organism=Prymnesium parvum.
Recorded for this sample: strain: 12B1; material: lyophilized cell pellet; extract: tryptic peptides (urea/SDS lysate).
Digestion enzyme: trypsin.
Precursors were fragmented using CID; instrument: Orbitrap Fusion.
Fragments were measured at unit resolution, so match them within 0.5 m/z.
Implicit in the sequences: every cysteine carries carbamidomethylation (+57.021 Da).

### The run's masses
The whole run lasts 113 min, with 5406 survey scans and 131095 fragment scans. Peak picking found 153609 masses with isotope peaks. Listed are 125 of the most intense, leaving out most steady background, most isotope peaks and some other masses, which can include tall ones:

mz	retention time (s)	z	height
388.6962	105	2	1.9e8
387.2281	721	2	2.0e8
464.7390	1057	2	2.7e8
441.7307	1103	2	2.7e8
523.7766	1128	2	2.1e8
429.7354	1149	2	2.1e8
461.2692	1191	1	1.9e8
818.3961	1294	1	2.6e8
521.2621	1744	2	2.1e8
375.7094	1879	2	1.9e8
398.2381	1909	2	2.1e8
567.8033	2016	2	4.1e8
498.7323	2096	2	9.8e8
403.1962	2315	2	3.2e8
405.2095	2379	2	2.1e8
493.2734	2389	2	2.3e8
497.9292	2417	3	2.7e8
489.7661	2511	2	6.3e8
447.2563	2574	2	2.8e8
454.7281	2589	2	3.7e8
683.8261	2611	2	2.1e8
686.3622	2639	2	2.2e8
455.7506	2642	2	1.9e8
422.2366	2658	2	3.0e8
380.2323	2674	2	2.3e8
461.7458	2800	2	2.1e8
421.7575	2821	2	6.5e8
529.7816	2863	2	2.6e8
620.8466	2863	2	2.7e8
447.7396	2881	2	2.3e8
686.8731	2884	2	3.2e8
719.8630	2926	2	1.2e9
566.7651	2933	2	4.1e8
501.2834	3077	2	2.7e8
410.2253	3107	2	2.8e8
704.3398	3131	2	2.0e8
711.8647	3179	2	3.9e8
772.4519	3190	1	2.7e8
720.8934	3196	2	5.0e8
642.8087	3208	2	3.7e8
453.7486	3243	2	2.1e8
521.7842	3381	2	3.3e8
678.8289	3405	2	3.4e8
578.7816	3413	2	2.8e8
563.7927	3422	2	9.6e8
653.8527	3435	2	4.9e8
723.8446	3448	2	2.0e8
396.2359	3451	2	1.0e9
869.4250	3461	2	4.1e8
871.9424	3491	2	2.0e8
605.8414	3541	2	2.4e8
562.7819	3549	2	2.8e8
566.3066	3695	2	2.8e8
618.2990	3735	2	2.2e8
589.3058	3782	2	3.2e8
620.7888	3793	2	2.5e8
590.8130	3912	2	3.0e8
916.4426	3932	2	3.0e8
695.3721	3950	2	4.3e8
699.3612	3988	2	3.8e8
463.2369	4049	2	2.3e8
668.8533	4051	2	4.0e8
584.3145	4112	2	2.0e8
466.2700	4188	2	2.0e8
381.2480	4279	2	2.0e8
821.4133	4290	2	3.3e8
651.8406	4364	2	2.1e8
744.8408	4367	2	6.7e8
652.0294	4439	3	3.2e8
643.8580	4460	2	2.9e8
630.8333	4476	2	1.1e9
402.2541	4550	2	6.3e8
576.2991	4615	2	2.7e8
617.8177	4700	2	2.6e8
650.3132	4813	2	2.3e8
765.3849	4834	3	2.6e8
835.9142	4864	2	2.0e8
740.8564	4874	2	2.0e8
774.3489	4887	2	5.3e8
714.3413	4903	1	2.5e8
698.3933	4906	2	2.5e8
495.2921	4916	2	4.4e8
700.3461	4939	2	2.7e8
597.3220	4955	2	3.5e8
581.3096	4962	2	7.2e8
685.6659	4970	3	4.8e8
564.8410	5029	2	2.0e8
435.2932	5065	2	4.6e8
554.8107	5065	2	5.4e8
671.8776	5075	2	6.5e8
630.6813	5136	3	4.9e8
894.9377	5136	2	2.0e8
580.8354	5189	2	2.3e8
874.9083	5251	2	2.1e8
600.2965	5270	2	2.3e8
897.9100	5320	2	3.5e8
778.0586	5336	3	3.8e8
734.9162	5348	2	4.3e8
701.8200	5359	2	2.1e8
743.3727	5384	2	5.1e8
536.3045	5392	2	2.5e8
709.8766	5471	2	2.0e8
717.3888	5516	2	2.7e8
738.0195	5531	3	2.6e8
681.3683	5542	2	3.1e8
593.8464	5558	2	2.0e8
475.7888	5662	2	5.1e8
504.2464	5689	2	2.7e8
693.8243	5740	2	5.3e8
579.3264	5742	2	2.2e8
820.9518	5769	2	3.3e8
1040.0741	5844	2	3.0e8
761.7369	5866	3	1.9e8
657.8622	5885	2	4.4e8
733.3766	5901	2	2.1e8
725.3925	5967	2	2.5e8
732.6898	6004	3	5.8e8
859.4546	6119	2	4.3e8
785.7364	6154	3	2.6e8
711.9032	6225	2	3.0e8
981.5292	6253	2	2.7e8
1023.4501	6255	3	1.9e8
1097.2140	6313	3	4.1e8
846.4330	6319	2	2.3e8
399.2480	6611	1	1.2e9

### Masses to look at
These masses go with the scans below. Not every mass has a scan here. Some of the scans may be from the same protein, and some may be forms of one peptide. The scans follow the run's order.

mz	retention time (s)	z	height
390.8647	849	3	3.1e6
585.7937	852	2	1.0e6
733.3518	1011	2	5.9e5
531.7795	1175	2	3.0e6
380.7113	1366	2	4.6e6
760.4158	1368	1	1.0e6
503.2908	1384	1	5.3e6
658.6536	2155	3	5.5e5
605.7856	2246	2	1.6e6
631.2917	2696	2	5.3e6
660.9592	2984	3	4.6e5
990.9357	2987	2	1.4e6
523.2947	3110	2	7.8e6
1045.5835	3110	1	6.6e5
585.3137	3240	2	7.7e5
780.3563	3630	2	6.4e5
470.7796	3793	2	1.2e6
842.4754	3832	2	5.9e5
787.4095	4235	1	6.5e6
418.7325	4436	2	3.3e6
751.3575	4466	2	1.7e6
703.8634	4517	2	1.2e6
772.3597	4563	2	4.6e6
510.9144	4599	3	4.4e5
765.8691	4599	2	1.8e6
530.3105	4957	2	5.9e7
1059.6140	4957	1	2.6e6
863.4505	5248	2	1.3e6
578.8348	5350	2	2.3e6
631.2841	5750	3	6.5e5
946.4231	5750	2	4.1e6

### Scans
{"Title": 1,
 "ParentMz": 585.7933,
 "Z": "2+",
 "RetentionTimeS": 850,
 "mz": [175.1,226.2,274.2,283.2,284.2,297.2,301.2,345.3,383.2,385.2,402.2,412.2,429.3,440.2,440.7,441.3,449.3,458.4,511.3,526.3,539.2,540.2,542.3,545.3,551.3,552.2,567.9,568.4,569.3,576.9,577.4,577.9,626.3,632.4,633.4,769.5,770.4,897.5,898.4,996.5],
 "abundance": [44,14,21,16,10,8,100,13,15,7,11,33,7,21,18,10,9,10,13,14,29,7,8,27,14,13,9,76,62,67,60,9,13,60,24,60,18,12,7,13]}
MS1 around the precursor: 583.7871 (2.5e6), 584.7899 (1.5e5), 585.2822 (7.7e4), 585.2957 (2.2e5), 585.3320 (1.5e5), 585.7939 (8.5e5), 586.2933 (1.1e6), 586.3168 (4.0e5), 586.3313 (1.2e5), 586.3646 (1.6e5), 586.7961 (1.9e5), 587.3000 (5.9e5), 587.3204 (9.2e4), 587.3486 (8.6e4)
Peak identities: y1 (175.1), y3 (345.3), y4 (458.4), y5 (545.3), y6 (632.4), y7 (769.5), y8 (897.5), y10++ (542.3), b4 (402.2), b5 (539.2), b6 (626.3), b10 (996.5), y2 or b3 (274.2), y8++ or b9++ (449.3), prec-H2O++ (576.9), b5 M+1 (540.2), y6 M+1 (633.4), y7 M+1 (770.4), y8 M+1 (898.4)
Putative IDs:
  SGEQHSSLAVR: 0.99
Protein: Calmodulin (AB1Y20_006987, A0AB34IZV6)

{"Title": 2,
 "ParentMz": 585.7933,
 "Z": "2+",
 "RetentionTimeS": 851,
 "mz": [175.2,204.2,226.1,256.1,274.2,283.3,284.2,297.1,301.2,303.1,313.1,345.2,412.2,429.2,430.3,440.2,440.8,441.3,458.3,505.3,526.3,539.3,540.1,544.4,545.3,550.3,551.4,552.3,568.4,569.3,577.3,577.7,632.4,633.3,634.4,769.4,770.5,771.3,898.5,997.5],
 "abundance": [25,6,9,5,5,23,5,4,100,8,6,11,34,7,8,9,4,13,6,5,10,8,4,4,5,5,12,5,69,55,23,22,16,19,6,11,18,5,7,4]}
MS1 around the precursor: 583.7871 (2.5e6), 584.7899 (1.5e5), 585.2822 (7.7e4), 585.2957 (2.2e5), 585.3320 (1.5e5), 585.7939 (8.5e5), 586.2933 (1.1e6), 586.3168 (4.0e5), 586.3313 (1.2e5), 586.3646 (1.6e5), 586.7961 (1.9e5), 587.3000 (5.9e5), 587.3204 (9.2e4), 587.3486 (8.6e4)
Same precursor as scan 1 and at about the same time. Shared peaks include that scan's b5, y1, y3, y4, y5, y6 and y7.
Peak identities: y1 (175.2), y3 (345.2), y4 (458.3), y5 (545.3), y6 (632.4), y7 (769.4), b5 (539.3), y4-NH3 (441.3), b3-H2O (256.1)
Putative IDs:
  SGEQHSSLAVR: 0.99
Protein: Calmodulin (AB1Y20_006987, A0AB34IZV6)

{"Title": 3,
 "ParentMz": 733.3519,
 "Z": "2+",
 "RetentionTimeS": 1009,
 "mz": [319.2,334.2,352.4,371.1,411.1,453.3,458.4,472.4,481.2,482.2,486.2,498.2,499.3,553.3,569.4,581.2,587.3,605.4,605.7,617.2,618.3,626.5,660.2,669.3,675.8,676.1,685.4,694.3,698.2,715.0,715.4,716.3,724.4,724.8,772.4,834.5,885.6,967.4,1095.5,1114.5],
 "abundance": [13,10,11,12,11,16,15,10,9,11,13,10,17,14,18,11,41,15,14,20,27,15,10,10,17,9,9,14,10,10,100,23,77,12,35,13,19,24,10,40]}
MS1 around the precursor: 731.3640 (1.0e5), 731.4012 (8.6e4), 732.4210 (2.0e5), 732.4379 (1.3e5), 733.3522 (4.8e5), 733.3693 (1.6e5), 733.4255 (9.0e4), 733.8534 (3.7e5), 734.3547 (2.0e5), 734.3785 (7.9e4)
Peak identities: y3 (371.1), y4 (499.3), y6 (685.4), y7 (772.4), y8 (885.6), y10 (1114.5), y11++ (626.5), y12++ (675.8), b3 (352.4), b4 (453.3), b5 (581.2), b6 (694.3), b9 (967.4), b10 (1095.5), y4-H2O (481.2), y4-NH3 (482.2), b3-H2O (334.2), b8-H2O (834.5), a5 (553.3), prec-H2O++ (724.4)
Putative IDs:
  DVHTQLSADQHSK: 0.99
Protein: Uncharacterized protein (AB1Y20_020104, A0AB34JWF3)

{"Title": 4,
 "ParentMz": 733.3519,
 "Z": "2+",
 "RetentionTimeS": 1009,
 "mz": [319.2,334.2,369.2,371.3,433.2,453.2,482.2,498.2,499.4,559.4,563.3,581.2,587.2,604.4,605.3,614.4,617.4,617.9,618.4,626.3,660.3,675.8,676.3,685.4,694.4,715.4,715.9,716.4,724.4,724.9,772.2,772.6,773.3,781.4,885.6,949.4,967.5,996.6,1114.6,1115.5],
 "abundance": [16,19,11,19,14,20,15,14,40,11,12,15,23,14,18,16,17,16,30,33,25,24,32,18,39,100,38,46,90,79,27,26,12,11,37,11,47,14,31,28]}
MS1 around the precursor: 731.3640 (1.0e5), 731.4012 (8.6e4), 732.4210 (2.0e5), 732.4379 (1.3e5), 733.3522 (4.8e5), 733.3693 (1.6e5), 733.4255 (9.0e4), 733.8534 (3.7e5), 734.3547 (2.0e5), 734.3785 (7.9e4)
The same precursor as scan 3 and at about the same time. The peaks in common include scan 3's b9, y3, y4, y6, y7, y8, y10 and y11++.
Peak identities: y3 (371.3), y4 (499.4), y5 (614.4), y6 (685.4), y7 (772.6), y8 (885.6), y10 (1114.6), y11++ (626.3), b4 (453.2), b5 (581.2), b6 (694.4), b7 (781.4), b9 (967.5), b12++ (660.3), y9-NH3 (996.6), b3-H2O (334.2), b5-H2O (563.3), prec-H2O++ (724.4)
Putative IDs:
  DVHTQLSADQHSK: 0.99
Protein: Uncharacterized protein (AB1Y20_020104, A0AB34JWF3)

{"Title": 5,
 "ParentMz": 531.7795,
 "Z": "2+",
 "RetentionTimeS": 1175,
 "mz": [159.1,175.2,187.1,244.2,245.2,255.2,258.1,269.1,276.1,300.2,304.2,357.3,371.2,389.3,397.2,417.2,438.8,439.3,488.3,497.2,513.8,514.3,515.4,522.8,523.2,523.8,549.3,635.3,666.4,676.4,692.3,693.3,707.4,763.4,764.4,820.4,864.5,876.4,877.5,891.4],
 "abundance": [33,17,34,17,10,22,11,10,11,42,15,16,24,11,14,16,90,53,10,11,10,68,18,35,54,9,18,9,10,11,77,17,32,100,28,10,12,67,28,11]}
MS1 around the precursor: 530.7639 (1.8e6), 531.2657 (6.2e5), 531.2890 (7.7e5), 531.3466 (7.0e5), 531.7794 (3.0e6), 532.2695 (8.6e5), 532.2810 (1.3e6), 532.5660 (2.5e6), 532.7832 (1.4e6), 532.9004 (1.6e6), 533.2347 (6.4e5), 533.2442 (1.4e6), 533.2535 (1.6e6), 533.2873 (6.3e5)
Peak identities: y3 (397.2), y5 (635.3), y6 (692.3), y7 (763.4), y8 (876.4), y8++ (438.8), y9++ (488.3), b2 (187.1), b3 (300.2), b4 (371.2), b7 (666.4), a2 (159.1), prec-H2O++ (523.2), y6 M+1 (693.3), y7 M+1 (764.4), y8 M+1 (877.5)
Putative IDs:
  SVIAGTHSYK: 0.99
Protein: Calmodulin (AB1Y20_006987, A0AB34IZV6)

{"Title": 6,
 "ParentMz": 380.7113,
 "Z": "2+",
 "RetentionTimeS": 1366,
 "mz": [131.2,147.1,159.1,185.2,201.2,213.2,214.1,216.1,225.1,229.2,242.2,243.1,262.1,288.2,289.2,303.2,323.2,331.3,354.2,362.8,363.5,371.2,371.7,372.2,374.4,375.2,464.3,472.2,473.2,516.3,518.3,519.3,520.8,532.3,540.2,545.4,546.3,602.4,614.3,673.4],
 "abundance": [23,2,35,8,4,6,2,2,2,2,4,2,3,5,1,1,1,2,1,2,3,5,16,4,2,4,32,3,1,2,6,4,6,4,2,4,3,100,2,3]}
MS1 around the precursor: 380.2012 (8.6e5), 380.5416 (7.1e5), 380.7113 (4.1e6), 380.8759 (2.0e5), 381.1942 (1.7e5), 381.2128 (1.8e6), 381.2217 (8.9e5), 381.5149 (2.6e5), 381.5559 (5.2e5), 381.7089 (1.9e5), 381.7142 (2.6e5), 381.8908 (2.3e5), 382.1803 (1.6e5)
Peak identities: y1 (147.1), y2 (262.1), y3 (375.2), y5 (545.4), y6 (602.4), y7 (673.4), b2 (159.1), b3 (216.1), b7 (614.3), a2 (131.2), prec-H2O++ (371.7)
Putative IDs:
  SAGGLIDK: 0.99
Protein: J domain-containing protein (AB1Y20_017346, A0AB34JP33)

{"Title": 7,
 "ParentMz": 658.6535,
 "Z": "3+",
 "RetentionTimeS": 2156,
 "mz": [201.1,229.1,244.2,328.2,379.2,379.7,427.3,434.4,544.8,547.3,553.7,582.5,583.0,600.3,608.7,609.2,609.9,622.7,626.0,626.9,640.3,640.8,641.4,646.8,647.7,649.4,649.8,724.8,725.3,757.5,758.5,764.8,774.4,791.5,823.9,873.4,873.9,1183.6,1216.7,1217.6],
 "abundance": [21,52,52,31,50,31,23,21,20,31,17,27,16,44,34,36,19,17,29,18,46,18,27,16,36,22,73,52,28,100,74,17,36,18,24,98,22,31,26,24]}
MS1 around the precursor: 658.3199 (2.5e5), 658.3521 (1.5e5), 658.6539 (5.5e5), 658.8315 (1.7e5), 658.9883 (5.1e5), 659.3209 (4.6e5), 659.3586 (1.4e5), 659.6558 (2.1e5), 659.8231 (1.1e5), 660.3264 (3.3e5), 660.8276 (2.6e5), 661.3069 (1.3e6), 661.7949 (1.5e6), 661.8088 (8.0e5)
Peak identities: y4 (434.4), y7 (757.5), y7++ (379.2), y11 (1183.6), y13++ (724.8), y14++ (774.4), y15++ (823.9), y16++ (873.4), y16+++ (583.0), y17+++ (626.0), b2 (229.1), b3 (328.2), b4 (427.3), b7 (791.5), b10++ (544.8), b11++ (609.2), b11-H2O++ (600.3), a2 (201.1)
Putative IDs:
  VEVVVHQPAEEAHDEASK: 0.90
Protein: Calmodulin (AB1Y20_006987, A0AB34IZV6)

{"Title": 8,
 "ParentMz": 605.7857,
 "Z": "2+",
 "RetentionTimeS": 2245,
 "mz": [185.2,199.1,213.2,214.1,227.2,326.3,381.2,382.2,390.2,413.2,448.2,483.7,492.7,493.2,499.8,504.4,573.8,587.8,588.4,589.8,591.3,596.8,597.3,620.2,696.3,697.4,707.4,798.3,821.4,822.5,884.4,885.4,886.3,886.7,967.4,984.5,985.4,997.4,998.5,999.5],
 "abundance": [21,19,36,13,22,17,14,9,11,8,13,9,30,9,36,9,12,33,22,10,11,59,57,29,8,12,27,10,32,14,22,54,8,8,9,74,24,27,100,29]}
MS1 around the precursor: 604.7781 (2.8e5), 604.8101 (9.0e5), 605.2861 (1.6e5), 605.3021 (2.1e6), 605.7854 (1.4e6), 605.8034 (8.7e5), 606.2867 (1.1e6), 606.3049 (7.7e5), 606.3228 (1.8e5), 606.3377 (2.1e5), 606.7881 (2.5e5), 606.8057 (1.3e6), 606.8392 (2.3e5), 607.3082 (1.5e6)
Peak identities: y4 (448.2), y6 (620.2), y7 (707.4), y8 (821.4), y9 (984.5), y9++ (492.7), b2 (227.2), b3 (390.2), b4 (504.4), b5 (591.3), y9-NH3 (967.4), a2 (199.1), prec-H2O++ (596.8), y8 M+1 (822.5), y9 M+1 (985.4)
Putative IDs:
  LLYNSGDSGER: 0.99
Protein: Tudor domain-containing protein (AB1Y20_019929, A0AB34JVS7)

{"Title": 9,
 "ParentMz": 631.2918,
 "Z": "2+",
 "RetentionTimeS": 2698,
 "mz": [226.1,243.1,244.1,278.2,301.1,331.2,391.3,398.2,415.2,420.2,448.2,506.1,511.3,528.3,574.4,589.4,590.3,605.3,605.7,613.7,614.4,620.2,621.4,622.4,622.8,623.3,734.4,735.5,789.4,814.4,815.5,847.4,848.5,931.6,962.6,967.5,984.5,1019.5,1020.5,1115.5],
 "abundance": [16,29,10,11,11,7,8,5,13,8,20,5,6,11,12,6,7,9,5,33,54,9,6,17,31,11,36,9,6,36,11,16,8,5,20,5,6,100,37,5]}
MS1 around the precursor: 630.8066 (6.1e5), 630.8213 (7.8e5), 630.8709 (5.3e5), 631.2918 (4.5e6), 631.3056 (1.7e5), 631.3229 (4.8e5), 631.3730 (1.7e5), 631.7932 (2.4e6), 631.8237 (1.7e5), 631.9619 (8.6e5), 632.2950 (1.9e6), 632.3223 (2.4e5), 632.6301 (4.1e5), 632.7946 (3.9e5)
Peak identities: y2 (278.2), y3 (391.3), y5 (620.2), y6 (734.4), y7 (847.4), y8 (962.6), y9 (1019.5), y10++ (574.4), b2 (243.1), b4 (415.2), b5 (528.3), b9 (984.5), b10 (1115.5), b2-NH3 (226.1), b4-NH3 (398.2), b5-NH3 (511.3), b9-NH3 (967.5), prec-H2O++ (622.4), y6 M+1 (735.5), y7 M+1 (848.5), y9 M+1 (1020.5)
Putative IDs:
  NQGDINNDIMK: 0.99
Protein: J domain-containing protein (AB1Y20_017346, A0AB34JP33)

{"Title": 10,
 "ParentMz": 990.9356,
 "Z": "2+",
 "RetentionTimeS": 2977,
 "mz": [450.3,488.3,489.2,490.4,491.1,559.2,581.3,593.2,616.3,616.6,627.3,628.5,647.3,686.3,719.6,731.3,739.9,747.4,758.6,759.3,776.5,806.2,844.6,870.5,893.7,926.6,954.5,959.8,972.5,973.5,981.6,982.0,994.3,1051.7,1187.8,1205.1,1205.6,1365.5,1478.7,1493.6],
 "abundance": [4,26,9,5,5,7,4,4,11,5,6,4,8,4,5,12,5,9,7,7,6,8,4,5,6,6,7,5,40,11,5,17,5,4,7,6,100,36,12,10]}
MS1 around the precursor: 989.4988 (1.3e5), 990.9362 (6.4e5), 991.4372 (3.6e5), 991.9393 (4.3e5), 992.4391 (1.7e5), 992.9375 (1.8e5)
Peak identities: y4 (488.3), y5 (559.2), y7 (806.2), y9 (994.3), y12 (1205.6), y13 (1365.5), y14 (1478.7), y14++ (739.9), y17++ (870.5), b6 (616.3), b7 (776.5), b15 (1493.6), y14-H2O++ or y14-NH3++ (731.3), prec-H2O++ (982.0), y4 M+1 (489.2)
Putative IDs:
  QISSSLCPGGTSSCAPESR: 0.99
Protein: Calmodulin (AB1Y20_006987, A0AB34IZV6)

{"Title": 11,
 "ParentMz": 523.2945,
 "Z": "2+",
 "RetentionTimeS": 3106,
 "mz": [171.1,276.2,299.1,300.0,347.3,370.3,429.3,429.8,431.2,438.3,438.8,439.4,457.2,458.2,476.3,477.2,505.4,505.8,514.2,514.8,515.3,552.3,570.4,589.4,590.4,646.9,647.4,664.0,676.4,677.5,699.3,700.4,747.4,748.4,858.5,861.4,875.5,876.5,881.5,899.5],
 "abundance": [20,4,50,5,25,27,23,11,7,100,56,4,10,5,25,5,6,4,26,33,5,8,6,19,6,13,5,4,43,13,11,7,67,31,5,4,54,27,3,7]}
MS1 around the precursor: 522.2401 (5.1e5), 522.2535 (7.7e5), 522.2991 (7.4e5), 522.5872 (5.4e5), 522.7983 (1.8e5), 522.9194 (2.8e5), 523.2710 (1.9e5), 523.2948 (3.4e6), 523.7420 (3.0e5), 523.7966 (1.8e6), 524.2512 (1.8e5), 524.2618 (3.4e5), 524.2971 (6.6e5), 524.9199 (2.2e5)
Peak identities: y3 (347.3), y4 (476.3), y5 (589.4), y6 (676.4), y7 (747.4), y8 (875.5), y8++ (438.3), b2 (171.1), b3 (299.1), b4 (370.3), b5 (457.2), b6 (570.4), b7 (699.3), b9 (899.5), y8-NH3 (858.5), b6-H2O (552.3), b9-H2O (881.5), a5 or y8-H2O++ (429.3), prec-H2O++ (514.8), y4 M+1 (477.2), y5 M+1 (590.4), y6 M+1 (677.5), y7 M+1 (748.4), y8 M+1 (876.5)
Putative IDs:
  AVQASIESLK: 0.99
Protein: Uncharacterized protein (AB1Y20_016541, A0AB34IA24)

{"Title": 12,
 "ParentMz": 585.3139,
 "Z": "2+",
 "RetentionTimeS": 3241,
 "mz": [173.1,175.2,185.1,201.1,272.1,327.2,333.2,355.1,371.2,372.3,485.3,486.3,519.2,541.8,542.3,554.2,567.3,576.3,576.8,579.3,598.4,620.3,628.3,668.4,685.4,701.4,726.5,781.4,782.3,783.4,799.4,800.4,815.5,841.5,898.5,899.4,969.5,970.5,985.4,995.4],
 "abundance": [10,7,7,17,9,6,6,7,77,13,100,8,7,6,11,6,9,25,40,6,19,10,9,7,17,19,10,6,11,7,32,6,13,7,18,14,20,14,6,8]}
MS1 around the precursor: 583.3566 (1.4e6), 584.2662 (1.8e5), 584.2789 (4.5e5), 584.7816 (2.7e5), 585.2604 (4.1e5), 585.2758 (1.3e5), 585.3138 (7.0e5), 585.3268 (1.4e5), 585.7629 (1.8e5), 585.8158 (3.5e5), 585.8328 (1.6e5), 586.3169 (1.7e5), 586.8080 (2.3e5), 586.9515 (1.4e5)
Peak identities: y1 (175.2), y3 (371.2), y4 (485.3), y5 (598.4), y6 (726.5), y7 (841.5), y8 (898.5), y9 (969.5), y10++ (541.8), b2 (201.1), b3 (272.1), b7 (685.4), b8 (799.4), b10 (995.4), b6-H2O (554.2), b7-NH3 (668.4), b8-H2O (781.4), b8-NH3 (782.3), a2 (173.1), prec-H2O++ (576.8), y3 M+1 (372.3), y4 M+1 (486.3), b8-NH3 M+1 (783.4), b8 M+1 (800.4), y9 M+1 (970.5)
Putative IDs:
  SLAGDQLNPVR: 0.99
Protein: Fe2OG dioxygenase domain-containing protein (AB1Y20_004950, A0AB34J4J4)

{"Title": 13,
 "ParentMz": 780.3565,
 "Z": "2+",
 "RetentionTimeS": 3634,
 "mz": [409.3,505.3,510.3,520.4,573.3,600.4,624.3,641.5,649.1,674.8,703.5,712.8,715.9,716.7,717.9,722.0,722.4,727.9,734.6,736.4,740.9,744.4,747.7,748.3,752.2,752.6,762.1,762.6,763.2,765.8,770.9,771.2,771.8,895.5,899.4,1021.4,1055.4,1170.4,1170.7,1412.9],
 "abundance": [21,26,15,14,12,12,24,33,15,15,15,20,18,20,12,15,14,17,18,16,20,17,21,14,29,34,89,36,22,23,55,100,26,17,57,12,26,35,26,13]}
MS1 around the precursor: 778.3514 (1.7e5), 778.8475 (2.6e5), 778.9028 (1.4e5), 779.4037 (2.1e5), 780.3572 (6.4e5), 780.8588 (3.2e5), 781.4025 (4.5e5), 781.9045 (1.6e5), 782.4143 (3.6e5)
Peak identities: y3 (409.3), y4 (510.3), y5 (624.3), y6 (752.6), y7 (899.4), y9 (1055.4), y10 (1170.4), y12 (1412.9), b4 (505.3), y11-H2O++ (641.5), prec-H2O++ (771.2)
Putative IDs:
  FLEDGVM(ox)QNTAYR: 0.99
Protein: J domain-containing protein (AB1Y20_017346, A0AB34JP33)

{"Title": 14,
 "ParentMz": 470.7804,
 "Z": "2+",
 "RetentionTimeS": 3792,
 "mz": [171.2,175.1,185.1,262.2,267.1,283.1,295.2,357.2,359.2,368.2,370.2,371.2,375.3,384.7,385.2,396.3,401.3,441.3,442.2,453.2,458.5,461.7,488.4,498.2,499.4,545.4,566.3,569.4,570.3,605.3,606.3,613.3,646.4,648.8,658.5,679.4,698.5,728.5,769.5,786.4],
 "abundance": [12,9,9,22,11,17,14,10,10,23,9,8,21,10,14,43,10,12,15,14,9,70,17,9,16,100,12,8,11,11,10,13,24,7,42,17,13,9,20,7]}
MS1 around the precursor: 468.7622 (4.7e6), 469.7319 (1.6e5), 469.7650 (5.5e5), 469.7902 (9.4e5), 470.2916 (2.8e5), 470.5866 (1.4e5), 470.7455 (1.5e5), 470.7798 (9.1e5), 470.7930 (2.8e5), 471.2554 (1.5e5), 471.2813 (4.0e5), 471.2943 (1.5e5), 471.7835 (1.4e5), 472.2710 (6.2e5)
Peak identities: y1 (175.1), y2 (262.2), y3 (375.3), y4 (488.4), y5 (545.4), y6 (658.5), y7 (786.4), b3 (283.1), b4 (396.3), b5 (453.2), b6 (566.3), b7 (679.4), y3-H2O (357.2), y7-NH3 (769.5), a4 (368.2), prec-H2O++ (461.7)
Putative IDs:
  GPQIGLLSR: 0.99
Protein: RNA helicase (AB1Y20_001034, A0AB34KAG5)

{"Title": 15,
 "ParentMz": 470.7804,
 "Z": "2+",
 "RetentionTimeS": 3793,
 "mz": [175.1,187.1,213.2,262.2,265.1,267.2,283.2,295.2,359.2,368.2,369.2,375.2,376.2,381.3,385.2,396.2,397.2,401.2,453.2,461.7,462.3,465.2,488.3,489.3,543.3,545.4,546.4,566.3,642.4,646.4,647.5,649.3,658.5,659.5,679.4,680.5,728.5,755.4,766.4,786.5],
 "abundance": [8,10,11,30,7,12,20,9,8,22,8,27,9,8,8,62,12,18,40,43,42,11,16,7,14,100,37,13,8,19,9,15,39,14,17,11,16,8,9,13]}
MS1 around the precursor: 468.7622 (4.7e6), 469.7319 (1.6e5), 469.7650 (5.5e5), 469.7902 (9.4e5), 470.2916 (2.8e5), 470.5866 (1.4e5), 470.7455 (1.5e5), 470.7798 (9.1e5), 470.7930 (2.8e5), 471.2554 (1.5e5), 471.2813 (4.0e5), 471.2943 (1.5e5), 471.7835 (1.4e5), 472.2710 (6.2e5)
The same precursor as scan 14 and at about the same time. Recurring here: that scan's b7, y1, y2, y3, y4, y5, y6 and y7.
Peak identities: y1 (175.1), y2 (262.2), y3 (375.2), y4 (488.3), y5 (545.4), y6 (658.5), y7 (786.5), b3 (283.2), b4 (396.2), b5 (453.2), b6 (566.3), b7 (679.4), b8 (766.4), b3-H2O (265.1), a4 (368.2), prec-H2O++ (461.7), y3 M+1 (376.2), b4 M+1 (397.2), y4 M+1 (489.3), y5 M+1 (546.4), y6 M+1 (659.5)
Putative IDs:
  GPQIGLLSR: 0.99
Protein: RNA helicase (AB1Y20_001034, A0AB34KAG5)

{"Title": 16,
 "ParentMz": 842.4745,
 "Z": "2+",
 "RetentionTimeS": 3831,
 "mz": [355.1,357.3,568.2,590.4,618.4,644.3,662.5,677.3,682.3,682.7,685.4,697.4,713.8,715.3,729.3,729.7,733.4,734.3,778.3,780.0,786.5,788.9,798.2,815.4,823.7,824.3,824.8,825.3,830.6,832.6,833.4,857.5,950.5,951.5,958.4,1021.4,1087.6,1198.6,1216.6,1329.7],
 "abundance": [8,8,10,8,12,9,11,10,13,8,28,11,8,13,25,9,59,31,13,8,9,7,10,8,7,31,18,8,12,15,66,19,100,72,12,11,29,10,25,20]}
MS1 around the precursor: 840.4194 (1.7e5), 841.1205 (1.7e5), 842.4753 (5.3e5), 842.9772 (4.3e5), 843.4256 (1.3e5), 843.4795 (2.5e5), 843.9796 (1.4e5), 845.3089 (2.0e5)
Peak identities: y6 (685.4), y7 (786.5), y8 (857.5), y9 (958.4), y10 (1087.6), y11 (1216.6), y12 (1329.7), y13++ (729.3), b3 (355.1), y11-H2O (1198.6), prec-H2O++ (833.4)
Putative IDs:
  ILQIEETATPAEIKK: 0.99
Protein: J domain-containing protein (AB1Y20_017346, A0AB34JP33)

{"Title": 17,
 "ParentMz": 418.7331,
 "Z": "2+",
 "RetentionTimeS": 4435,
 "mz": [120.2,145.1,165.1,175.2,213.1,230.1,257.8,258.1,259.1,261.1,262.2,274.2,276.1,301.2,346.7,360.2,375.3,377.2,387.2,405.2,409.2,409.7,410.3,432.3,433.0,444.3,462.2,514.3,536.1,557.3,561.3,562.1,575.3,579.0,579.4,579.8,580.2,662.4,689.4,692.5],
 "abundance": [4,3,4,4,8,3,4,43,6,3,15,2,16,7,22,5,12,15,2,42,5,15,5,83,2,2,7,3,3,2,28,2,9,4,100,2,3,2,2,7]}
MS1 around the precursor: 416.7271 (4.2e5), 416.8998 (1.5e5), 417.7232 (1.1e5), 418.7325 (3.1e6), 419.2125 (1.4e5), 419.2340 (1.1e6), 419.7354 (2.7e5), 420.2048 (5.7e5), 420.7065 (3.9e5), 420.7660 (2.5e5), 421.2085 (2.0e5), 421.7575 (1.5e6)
Peak identities: y1 (175.2), y2 (262.2), y3 (375.3), y4 (432.3), y5 (579.4), y6 (692.5), y6++ (346.7), b2 (145.1), b3 (258.1), b4 (405.2), b5 (462.2), b6 (575.3), b7 (662.4), y5-H2O (561.3), b4-H2O (387.2), b5-H2O (444.3), b6-H2O (557.3), a3 (230.1), a4 (377.2), prec-H2O++ (409.7), Imm-F (120.2)
Putative IDs:
  SGLFGLSR: 0.99
Protein: Calmodulin (AB1Y20_006987, A0AB34IZV6)

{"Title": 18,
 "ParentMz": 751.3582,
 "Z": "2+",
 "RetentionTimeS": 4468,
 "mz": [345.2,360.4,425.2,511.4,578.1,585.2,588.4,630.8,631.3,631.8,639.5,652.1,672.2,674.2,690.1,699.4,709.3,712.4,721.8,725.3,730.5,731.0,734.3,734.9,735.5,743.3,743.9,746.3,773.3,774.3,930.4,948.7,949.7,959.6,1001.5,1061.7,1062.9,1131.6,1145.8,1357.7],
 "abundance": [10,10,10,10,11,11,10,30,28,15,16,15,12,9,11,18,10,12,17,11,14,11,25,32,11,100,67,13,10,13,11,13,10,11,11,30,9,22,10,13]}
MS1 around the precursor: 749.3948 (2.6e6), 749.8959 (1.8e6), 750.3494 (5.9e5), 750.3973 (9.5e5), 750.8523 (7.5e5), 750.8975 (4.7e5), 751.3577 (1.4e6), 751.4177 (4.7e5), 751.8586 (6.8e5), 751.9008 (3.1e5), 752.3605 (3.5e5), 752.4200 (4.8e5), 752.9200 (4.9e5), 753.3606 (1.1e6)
Peak identities: no assignments
Putative IDs: no peptide assigned

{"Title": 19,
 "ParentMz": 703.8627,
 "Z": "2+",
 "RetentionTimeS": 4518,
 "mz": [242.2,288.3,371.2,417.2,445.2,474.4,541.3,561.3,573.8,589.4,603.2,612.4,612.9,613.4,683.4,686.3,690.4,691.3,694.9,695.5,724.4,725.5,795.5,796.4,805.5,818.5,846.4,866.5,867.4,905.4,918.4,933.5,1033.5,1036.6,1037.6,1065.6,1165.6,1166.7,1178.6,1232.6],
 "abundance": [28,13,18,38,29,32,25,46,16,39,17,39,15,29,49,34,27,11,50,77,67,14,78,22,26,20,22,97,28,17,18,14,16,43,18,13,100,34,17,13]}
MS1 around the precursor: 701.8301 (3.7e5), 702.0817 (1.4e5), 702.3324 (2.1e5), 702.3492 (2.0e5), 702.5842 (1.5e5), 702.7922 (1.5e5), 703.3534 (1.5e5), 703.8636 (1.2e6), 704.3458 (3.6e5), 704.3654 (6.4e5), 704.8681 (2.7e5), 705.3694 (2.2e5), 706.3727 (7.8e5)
Peak identities: y2 (288.3), y3 (417.2), y4 (474.4), y5 (561.3), y6 (724.4), y7 (795.5), y8 (866.5), y10 (1036.6), y11 (1165.6), b2 (242.2), b3 (371.2), b5 (541.3), b6 (612.4), b7 (683.4), b8 (846.4), b9 (933.5), b12 (1232.6), a8 (818.5), prec-H2O++ (694.9), y6 M+1 (725.5), y7 M+1 (796.4), y8 M+1 (867.4), y10 M+1 (1037.6), y11 M+1 (1166.7)
Putative IDs:
  IQEGLAAYSGELR: 0.99
Protein: DUF3829 domain-containing protein (AB1Y20_000703, A0AB34K9E5)

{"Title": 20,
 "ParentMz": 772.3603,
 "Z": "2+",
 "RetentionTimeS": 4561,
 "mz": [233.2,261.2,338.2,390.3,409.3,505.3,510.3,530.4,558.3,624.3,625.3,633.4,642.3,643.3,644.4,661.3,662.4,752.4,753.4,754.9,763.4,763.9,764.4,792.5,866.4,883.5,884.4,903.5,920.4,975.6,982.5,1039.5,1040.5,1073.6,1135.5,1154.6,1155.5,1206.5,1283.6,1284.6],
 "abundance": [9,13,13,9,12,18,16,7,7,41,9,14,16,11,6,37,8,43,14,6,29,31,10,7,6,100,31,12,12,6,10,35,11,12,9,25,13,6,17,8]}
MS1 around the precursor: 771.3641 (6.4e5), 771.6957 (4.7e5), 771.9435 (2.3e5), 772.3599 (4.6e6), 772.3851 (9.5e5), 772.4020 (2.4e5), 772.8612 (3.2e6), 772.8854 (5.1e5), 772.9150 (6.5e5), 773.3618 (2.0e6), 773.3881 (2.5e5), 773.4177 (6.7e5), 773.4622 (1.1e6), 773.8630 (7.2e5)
Against scan 13, this peptide measures about 15.99 Da lighter. Shared peaks include that scan's b4, y3, y4, y5 and y6. Moved by the same mass: scan 13's y7 to 883.5, y9 to 1039.5, y10 to 1154.6.
Peak identities: y2 (338.2), y3 (409.3), y4 (510.3), y5 (624.3), y6 (752.4), y7 (883.5), y8 (982.5), y9 (1039.5), y10 (1154.6), y11 (1283.6), y11++ (642.3), b2 (261.2), b3 (390.3), b4 (505.3), b6 (661.3), b7 (792.5), b8 (920.4), b10 (1135.5), b11 (1206.5), y7-NH3 (866.4), a2 (233.2), a6 or y11-H2O++ (633.4), prec-H2O++ (763.4), y5 M+1 (625.3), b6 M+1 (662.4), y6 M+1 (753.4), y7 M+1 (884.4), y9 M+1 (1040.5), y10 M+1 (1155.5), y11 M+1 (1284.6)
Putative IDs:
  FLEDGVMQNTAYR: 0.99
Protein: J domain-containing protein (AB1Y20_017346, A0AB34JP33)

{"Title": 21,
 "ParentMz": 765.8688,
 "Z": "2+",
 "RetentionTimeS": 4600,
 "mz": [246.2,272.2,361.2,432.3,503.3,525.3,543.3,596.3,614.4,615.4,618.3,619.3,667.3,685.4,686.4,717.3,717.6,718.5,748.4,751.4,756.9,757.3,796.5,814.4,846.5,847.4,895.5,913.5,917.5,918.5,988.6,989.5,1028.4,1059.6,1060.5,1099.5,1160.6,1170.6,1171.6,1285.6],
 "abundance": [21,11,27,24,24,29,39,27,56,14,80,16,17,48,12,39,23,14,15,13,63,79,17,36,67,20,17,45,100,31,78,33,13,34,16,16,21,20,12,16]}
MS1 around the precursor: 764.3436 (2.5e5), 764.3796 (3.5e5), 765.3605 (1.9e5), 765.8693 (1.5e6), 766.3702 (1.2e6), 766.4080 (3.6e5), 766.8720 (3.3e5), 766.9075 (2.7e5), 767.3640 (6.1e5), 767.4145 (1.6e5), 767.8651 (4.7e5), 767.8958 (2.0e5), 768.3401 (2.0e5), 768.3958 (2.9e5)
Peak identities: y2 (246.2), y3 (361.2), y4 (432.3), y5 (503.3), y6 (618.3), y7 (717.3), y8 (846.5), y9 (917.5), y10 (988.6), y11 (1059.6), y12 (1160.6), b6 (543.3), b7 (614.4), b8 (685.4), b9 (814.4), b10 (913.5), b12 (1099.5), b13 (1170.6), b14 (1285.6), b6-H2O (525.3), b7-H2O (596.3), b9-H2O (796.5), b10-H2O (895.5), a3 (272.2), prec-H2O++ (757.3), b7 M+1 (615.4), y6 M+1 (619.3), b8 M+1 (686.4), y8 M+1 (847.4), y9 M+1 (918.5), y10 M+1 (989.5), y11 M+1 (1060.5), b13 M+1 (1171.6)
Putative IDs:
  ADLATAAAEVDAADAR: 0.99
Protein: ACB domain-containing protein (AB1Y20_017153, A0AB34IBQ0)

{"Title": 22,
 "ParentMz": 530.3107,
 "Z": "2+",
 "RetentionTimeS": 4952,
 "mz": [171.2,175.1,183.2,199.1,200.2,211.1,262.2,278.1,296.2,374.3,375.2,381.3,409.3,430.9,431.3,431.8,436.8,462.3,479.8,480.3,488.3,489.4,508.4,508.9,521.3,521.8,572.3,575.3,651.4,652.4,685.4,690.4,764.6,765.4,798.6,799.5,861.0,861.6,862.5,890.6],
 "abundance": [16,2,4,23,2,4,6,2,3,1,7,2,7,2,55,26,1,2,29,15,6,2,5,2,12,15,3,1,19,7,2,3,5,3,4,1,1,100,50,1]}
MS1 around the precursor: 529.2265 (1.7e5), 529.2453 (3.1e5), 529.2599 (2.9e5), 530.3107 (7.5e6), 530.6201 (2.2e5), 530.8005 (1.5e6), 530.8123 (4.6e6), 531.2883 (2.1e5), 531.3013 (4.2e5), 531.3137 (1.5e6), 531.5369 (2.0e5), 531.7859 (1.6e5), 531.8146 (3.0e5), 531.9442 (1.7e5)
Peak identities: y1 (175.1), y2 (262.2), y3 (375.2), y4 (488.3), y5 (651.4), y6 (764.6), y7 (861.6), y7++ (431.3), y8++ (479.8), b2 (199.1), b3 (296.2), b4 (409.3), b5 (572.3), b6 (685.4), b7 (798.6), b3-H2O (278.1), a2 (171.2), prec-H2O++ (521.3), y4 M+1 (489.4), y5 M+1 (652.4), y6 M+1 (765.4), b7 M+1 (799.5), y7 M+1 (862.5)
Putative IDs:
  TPPIYLLSR: 0.99
Protein: Uncharacterized protein (AB1Y20_022613, A0AB34JHN5)

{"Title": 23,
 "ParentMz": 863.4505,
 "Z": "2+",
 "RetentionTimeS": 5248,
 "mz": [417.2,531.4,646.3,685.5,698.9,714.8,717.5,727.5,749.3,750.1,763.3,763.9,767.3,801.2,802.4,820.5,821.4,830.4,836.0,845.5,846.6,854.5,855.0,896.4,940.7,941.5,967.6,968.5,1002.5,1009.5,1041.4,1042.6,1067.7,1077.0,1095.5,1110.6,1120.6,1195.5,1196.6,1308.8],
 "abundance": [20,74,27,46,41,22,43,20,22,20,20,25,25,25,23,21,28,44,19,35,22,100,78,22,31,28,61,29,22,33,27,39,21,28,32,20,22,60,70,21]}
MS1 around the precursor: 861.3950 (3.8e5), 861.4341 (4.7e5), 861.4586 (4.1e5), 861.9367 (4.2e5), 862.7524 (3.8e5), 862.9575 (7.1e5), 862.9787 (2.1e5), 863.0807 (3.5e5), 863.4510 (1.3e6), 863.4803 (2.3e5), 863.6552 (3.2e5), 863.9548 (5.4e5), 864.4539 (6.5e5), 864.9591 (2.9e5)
Peak identities: y5 (531.4), y6 (646.3), y7 (717.5), y8 (830.4), y9 (967.6), y10 (1095.5), y11 (1196.6), y13++ (698.9), y14++ (763.3), b8 (896.4), b9 (1009.5), b11 (1195.5), b12 or y12-NH3 (1308.8), prec-H2O++ (854.5), y9 M+1 (968.5)
Putative IDs:
  SLEAETQHLADLSALK: 0.99
Protein: ACB domain-containing protein (AB1Y20_017153, A0AB34IBQ0)

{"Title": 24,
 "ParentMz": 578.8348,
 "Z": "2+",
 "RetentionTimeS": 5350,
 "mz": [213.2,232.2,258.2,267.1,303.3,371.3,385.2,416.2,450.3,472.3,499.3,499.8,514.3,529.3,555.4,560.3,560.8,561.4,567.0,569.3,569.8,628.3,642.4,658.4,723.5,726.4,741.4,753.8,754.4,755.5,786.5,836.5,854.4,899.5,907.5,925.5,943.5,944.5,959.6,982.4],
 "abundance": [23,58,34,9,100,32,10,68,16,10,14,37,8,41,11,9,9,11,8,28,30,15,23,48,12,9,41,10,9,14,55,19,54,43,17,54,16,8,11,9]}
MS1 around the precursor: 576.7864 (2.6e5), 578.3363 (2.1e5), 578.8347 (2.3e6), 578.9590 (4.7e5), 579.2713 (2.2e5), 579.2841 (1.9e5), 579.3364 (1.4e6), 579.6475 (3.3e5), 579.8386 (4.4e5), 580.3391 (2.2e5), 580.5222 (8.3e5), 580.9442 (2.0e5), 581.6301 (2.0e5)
Peak identities: y2 (232.2), y3 (303.3), y4 (416.2), y5 (529.3), y6 (658.4), y7 (786.5), y8 (899.5), y8++ (450.3), y9++ (499.8), b3 (258.2), b4 (371.3), b5 (499.3), b6 (628.3), b7 (741.4), b8 (854.4), b9 (925.5), b7-H2O (723.5), b8-H2O (836.5), b9-H2O (907.5), prec-H2O++ (569.8)
Putative IDs:
  SAVLQELIAGR: 0.99
Protein: RNA helicase (AB1Y20_001034, A0AB34KAG5)

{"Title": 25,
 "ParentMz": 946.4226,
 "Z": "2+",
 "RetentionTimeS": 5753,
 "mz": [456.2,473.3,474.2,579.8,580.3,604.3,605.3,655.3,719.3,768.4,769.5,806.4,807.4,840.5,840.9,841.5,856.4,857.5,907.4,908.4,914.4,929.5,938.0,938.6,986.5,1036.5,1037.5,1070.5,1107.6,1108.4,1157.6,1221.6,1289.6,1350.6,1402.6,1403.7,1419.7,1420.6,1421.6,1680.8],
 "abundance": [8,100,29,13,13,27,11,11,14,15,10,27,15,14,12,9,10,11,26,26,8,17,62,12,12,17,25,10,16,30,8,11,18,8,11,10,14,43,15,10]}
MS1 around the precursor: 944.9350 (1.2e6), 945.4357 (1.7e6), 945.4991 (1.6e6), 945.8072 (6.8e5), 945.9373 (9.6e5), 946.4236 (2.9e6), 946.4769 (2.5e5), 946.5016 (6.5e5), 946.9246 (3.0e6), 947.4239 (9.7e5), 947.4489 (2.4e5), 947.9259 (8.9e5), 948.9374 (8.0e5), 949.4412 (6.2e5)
Peak identities: y4 (473.3), y5 (604.3), y6 (719.3), y7 (806.4), y8 (907.4), y9 (1036.5), y10 (1107.6), b7 (856.4), b12 (1419.7), y4-NH3 (456.2), b5-NH3 (655.3), b6-NH3 (768.4), b12-NH3 (1402.6), y4 M+1 (474.2), y5 M+1 (605.3), y7 M+1 (807.4), b12-NH3 M+1 (1403.7)
Putative IDs:
  QLWDELAETSDMPSNR: 0.90
Protein: Uncharacterized protein (AB1Y20_020104, A0AB34JWF3)

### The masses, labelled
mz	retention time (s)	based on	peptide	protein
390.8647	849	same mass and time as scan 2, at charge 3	SGEQHSSLAVR	Calmodulin (A0AB34IZV6)
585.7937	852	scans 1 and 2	SGEQHSSLAVR	Calmodulin (A0AB34IZV6)
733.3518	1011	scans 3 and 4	DVHTQLSADQHSK	Uncharacterized protein (A0AB34JWF3)
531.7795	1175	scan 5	SVIAGTHSYK	Calmodulin (A0AB34IZV6)
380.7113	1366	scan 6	SAGGLIDK	J domain-containing protein (A0AB34JP33)
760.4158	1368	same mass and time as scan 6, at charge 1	SAGGLIDK	J domain-containing protein (A0AB34JP33)
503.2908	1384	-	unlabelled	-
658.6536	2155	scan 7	VEVVVHQPAEEAHDEASK	Calmodulin (A0AB34IZV6)
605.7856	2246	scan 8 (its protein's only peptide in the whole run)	LLYNSGDSGER	Tudor domain-containing protein (A0AB34JVS7) (rests on one peptide)
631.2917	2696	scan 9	NQGDINNDIMK	J domain-containing protein (A0AB34JP33)
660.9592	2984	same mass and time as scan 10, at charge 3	QISSSLCPGGTSSCAPESR	Calmodulin (A0AB34IZV6)
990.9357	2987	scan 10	QISSSLCPGGTSSCAPESR	Calmodulin (A0AB34IZV6)
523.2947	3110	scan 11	AVQASIESLK	Uncharacterized protein (A0AB34IA24)
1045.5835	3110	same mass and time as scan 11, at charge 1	AVQASIESLK	Uncharacterized protein (A0AB34IA24)
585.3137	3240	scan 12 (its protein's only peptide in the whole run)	SLAGDQLNPVR	Fe2OG dioxygenase domain-containing protein (A0AB34J4J4) (rests on one peptide)
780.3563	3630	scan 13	FLEDGVM(ox)QNTAYR	J domain-containing protein (A0AB34JP33)
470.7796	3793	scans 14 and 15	GPQIGLLSR	RNA helicase (A0AB34KAG5)
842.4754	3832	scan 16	ILQIEETATPAEIKK	J domain-containing protein (A0AB34JP33)
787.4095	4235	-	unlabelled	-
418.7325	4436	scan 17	SGLFGLSR	Calmodulin (A0AB34IZV6)
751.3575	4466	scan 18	unlabelled	-
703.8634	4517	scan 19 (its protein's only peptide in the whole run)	IQEGLAAYSGELR	DUF3829 domain-containing protein (A0AB34K9E5) (rests on one peptide)
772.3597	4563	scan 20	FLEDGVMQNTAYR	J domain-containing protein (A0AB34JP33)
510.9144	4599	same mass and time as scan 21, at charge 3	ADLATAAAEVDAADAR	ACB domain-containing protein (A0AB34IBQ0)
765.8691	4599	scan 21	ADLATAAAEVDAADAR	ACB domain-containing protein (A0AB34IBQ0)
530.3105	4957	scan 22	TPPIYLLSR	Uncharacterized protein (A0AB34JHN5)
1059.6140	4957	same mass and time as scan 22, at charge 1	TPPIYLLSR	Uncharacterized protein (A0AB34JHN5)
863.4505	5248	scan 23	SLEAETQHLADLSALK	ACB domain-containing protein (A0AB34IBQ0)
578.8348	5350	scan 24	SAVLQELIAGR	RNA helicase (A0AB34KAG5)
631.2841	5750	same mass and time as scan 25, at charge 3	QLWDELAETSDMPSNR	Uncharacterized protein (A0AB34JWF3)
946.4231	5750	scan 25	QLWDELAETSDMPSNR	Uncharacterized protein (A0AB34JWF3)

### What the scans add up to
- Scans 1, 2, 5, 7, 10 and 17: 5 peptides of Calmodulin (AB1Y20_006987, A0AB34IZV6). These scans cover residues 7-24, 146-164, 536-546, 650-659 and 1232-1239 of its 1313 residues.
- Scans 3, 4 and 25: 2 peptides of Uncharacterized protein (AB1Y20_020104, A0AB34JWF3). These scans cover residues 100-115 and 173-185 of its 204 residues.
- Scans 6, 9, 13, 16 and 20: 4 peptides of J domain-containing protein (AB1Y20_017346, A0AB34JP33). These scans cover residues 106-120, 220-232, 284-294 and 387-394 of its 777 residues.
- Scans 14, 15 and 24: 2 peptides of RNA helicase (AB1Y20_001034, A0AB34KAG5). These scans cover residues 261-269 and 400-410 of its 589 residues.
- Scans 21 and 23: 2 peptides of ACB domain-containing protein (AB1Y20_017153, A0AB34IBQ0). These scans cover residues 263-278 and 297-312 of its 330 residues.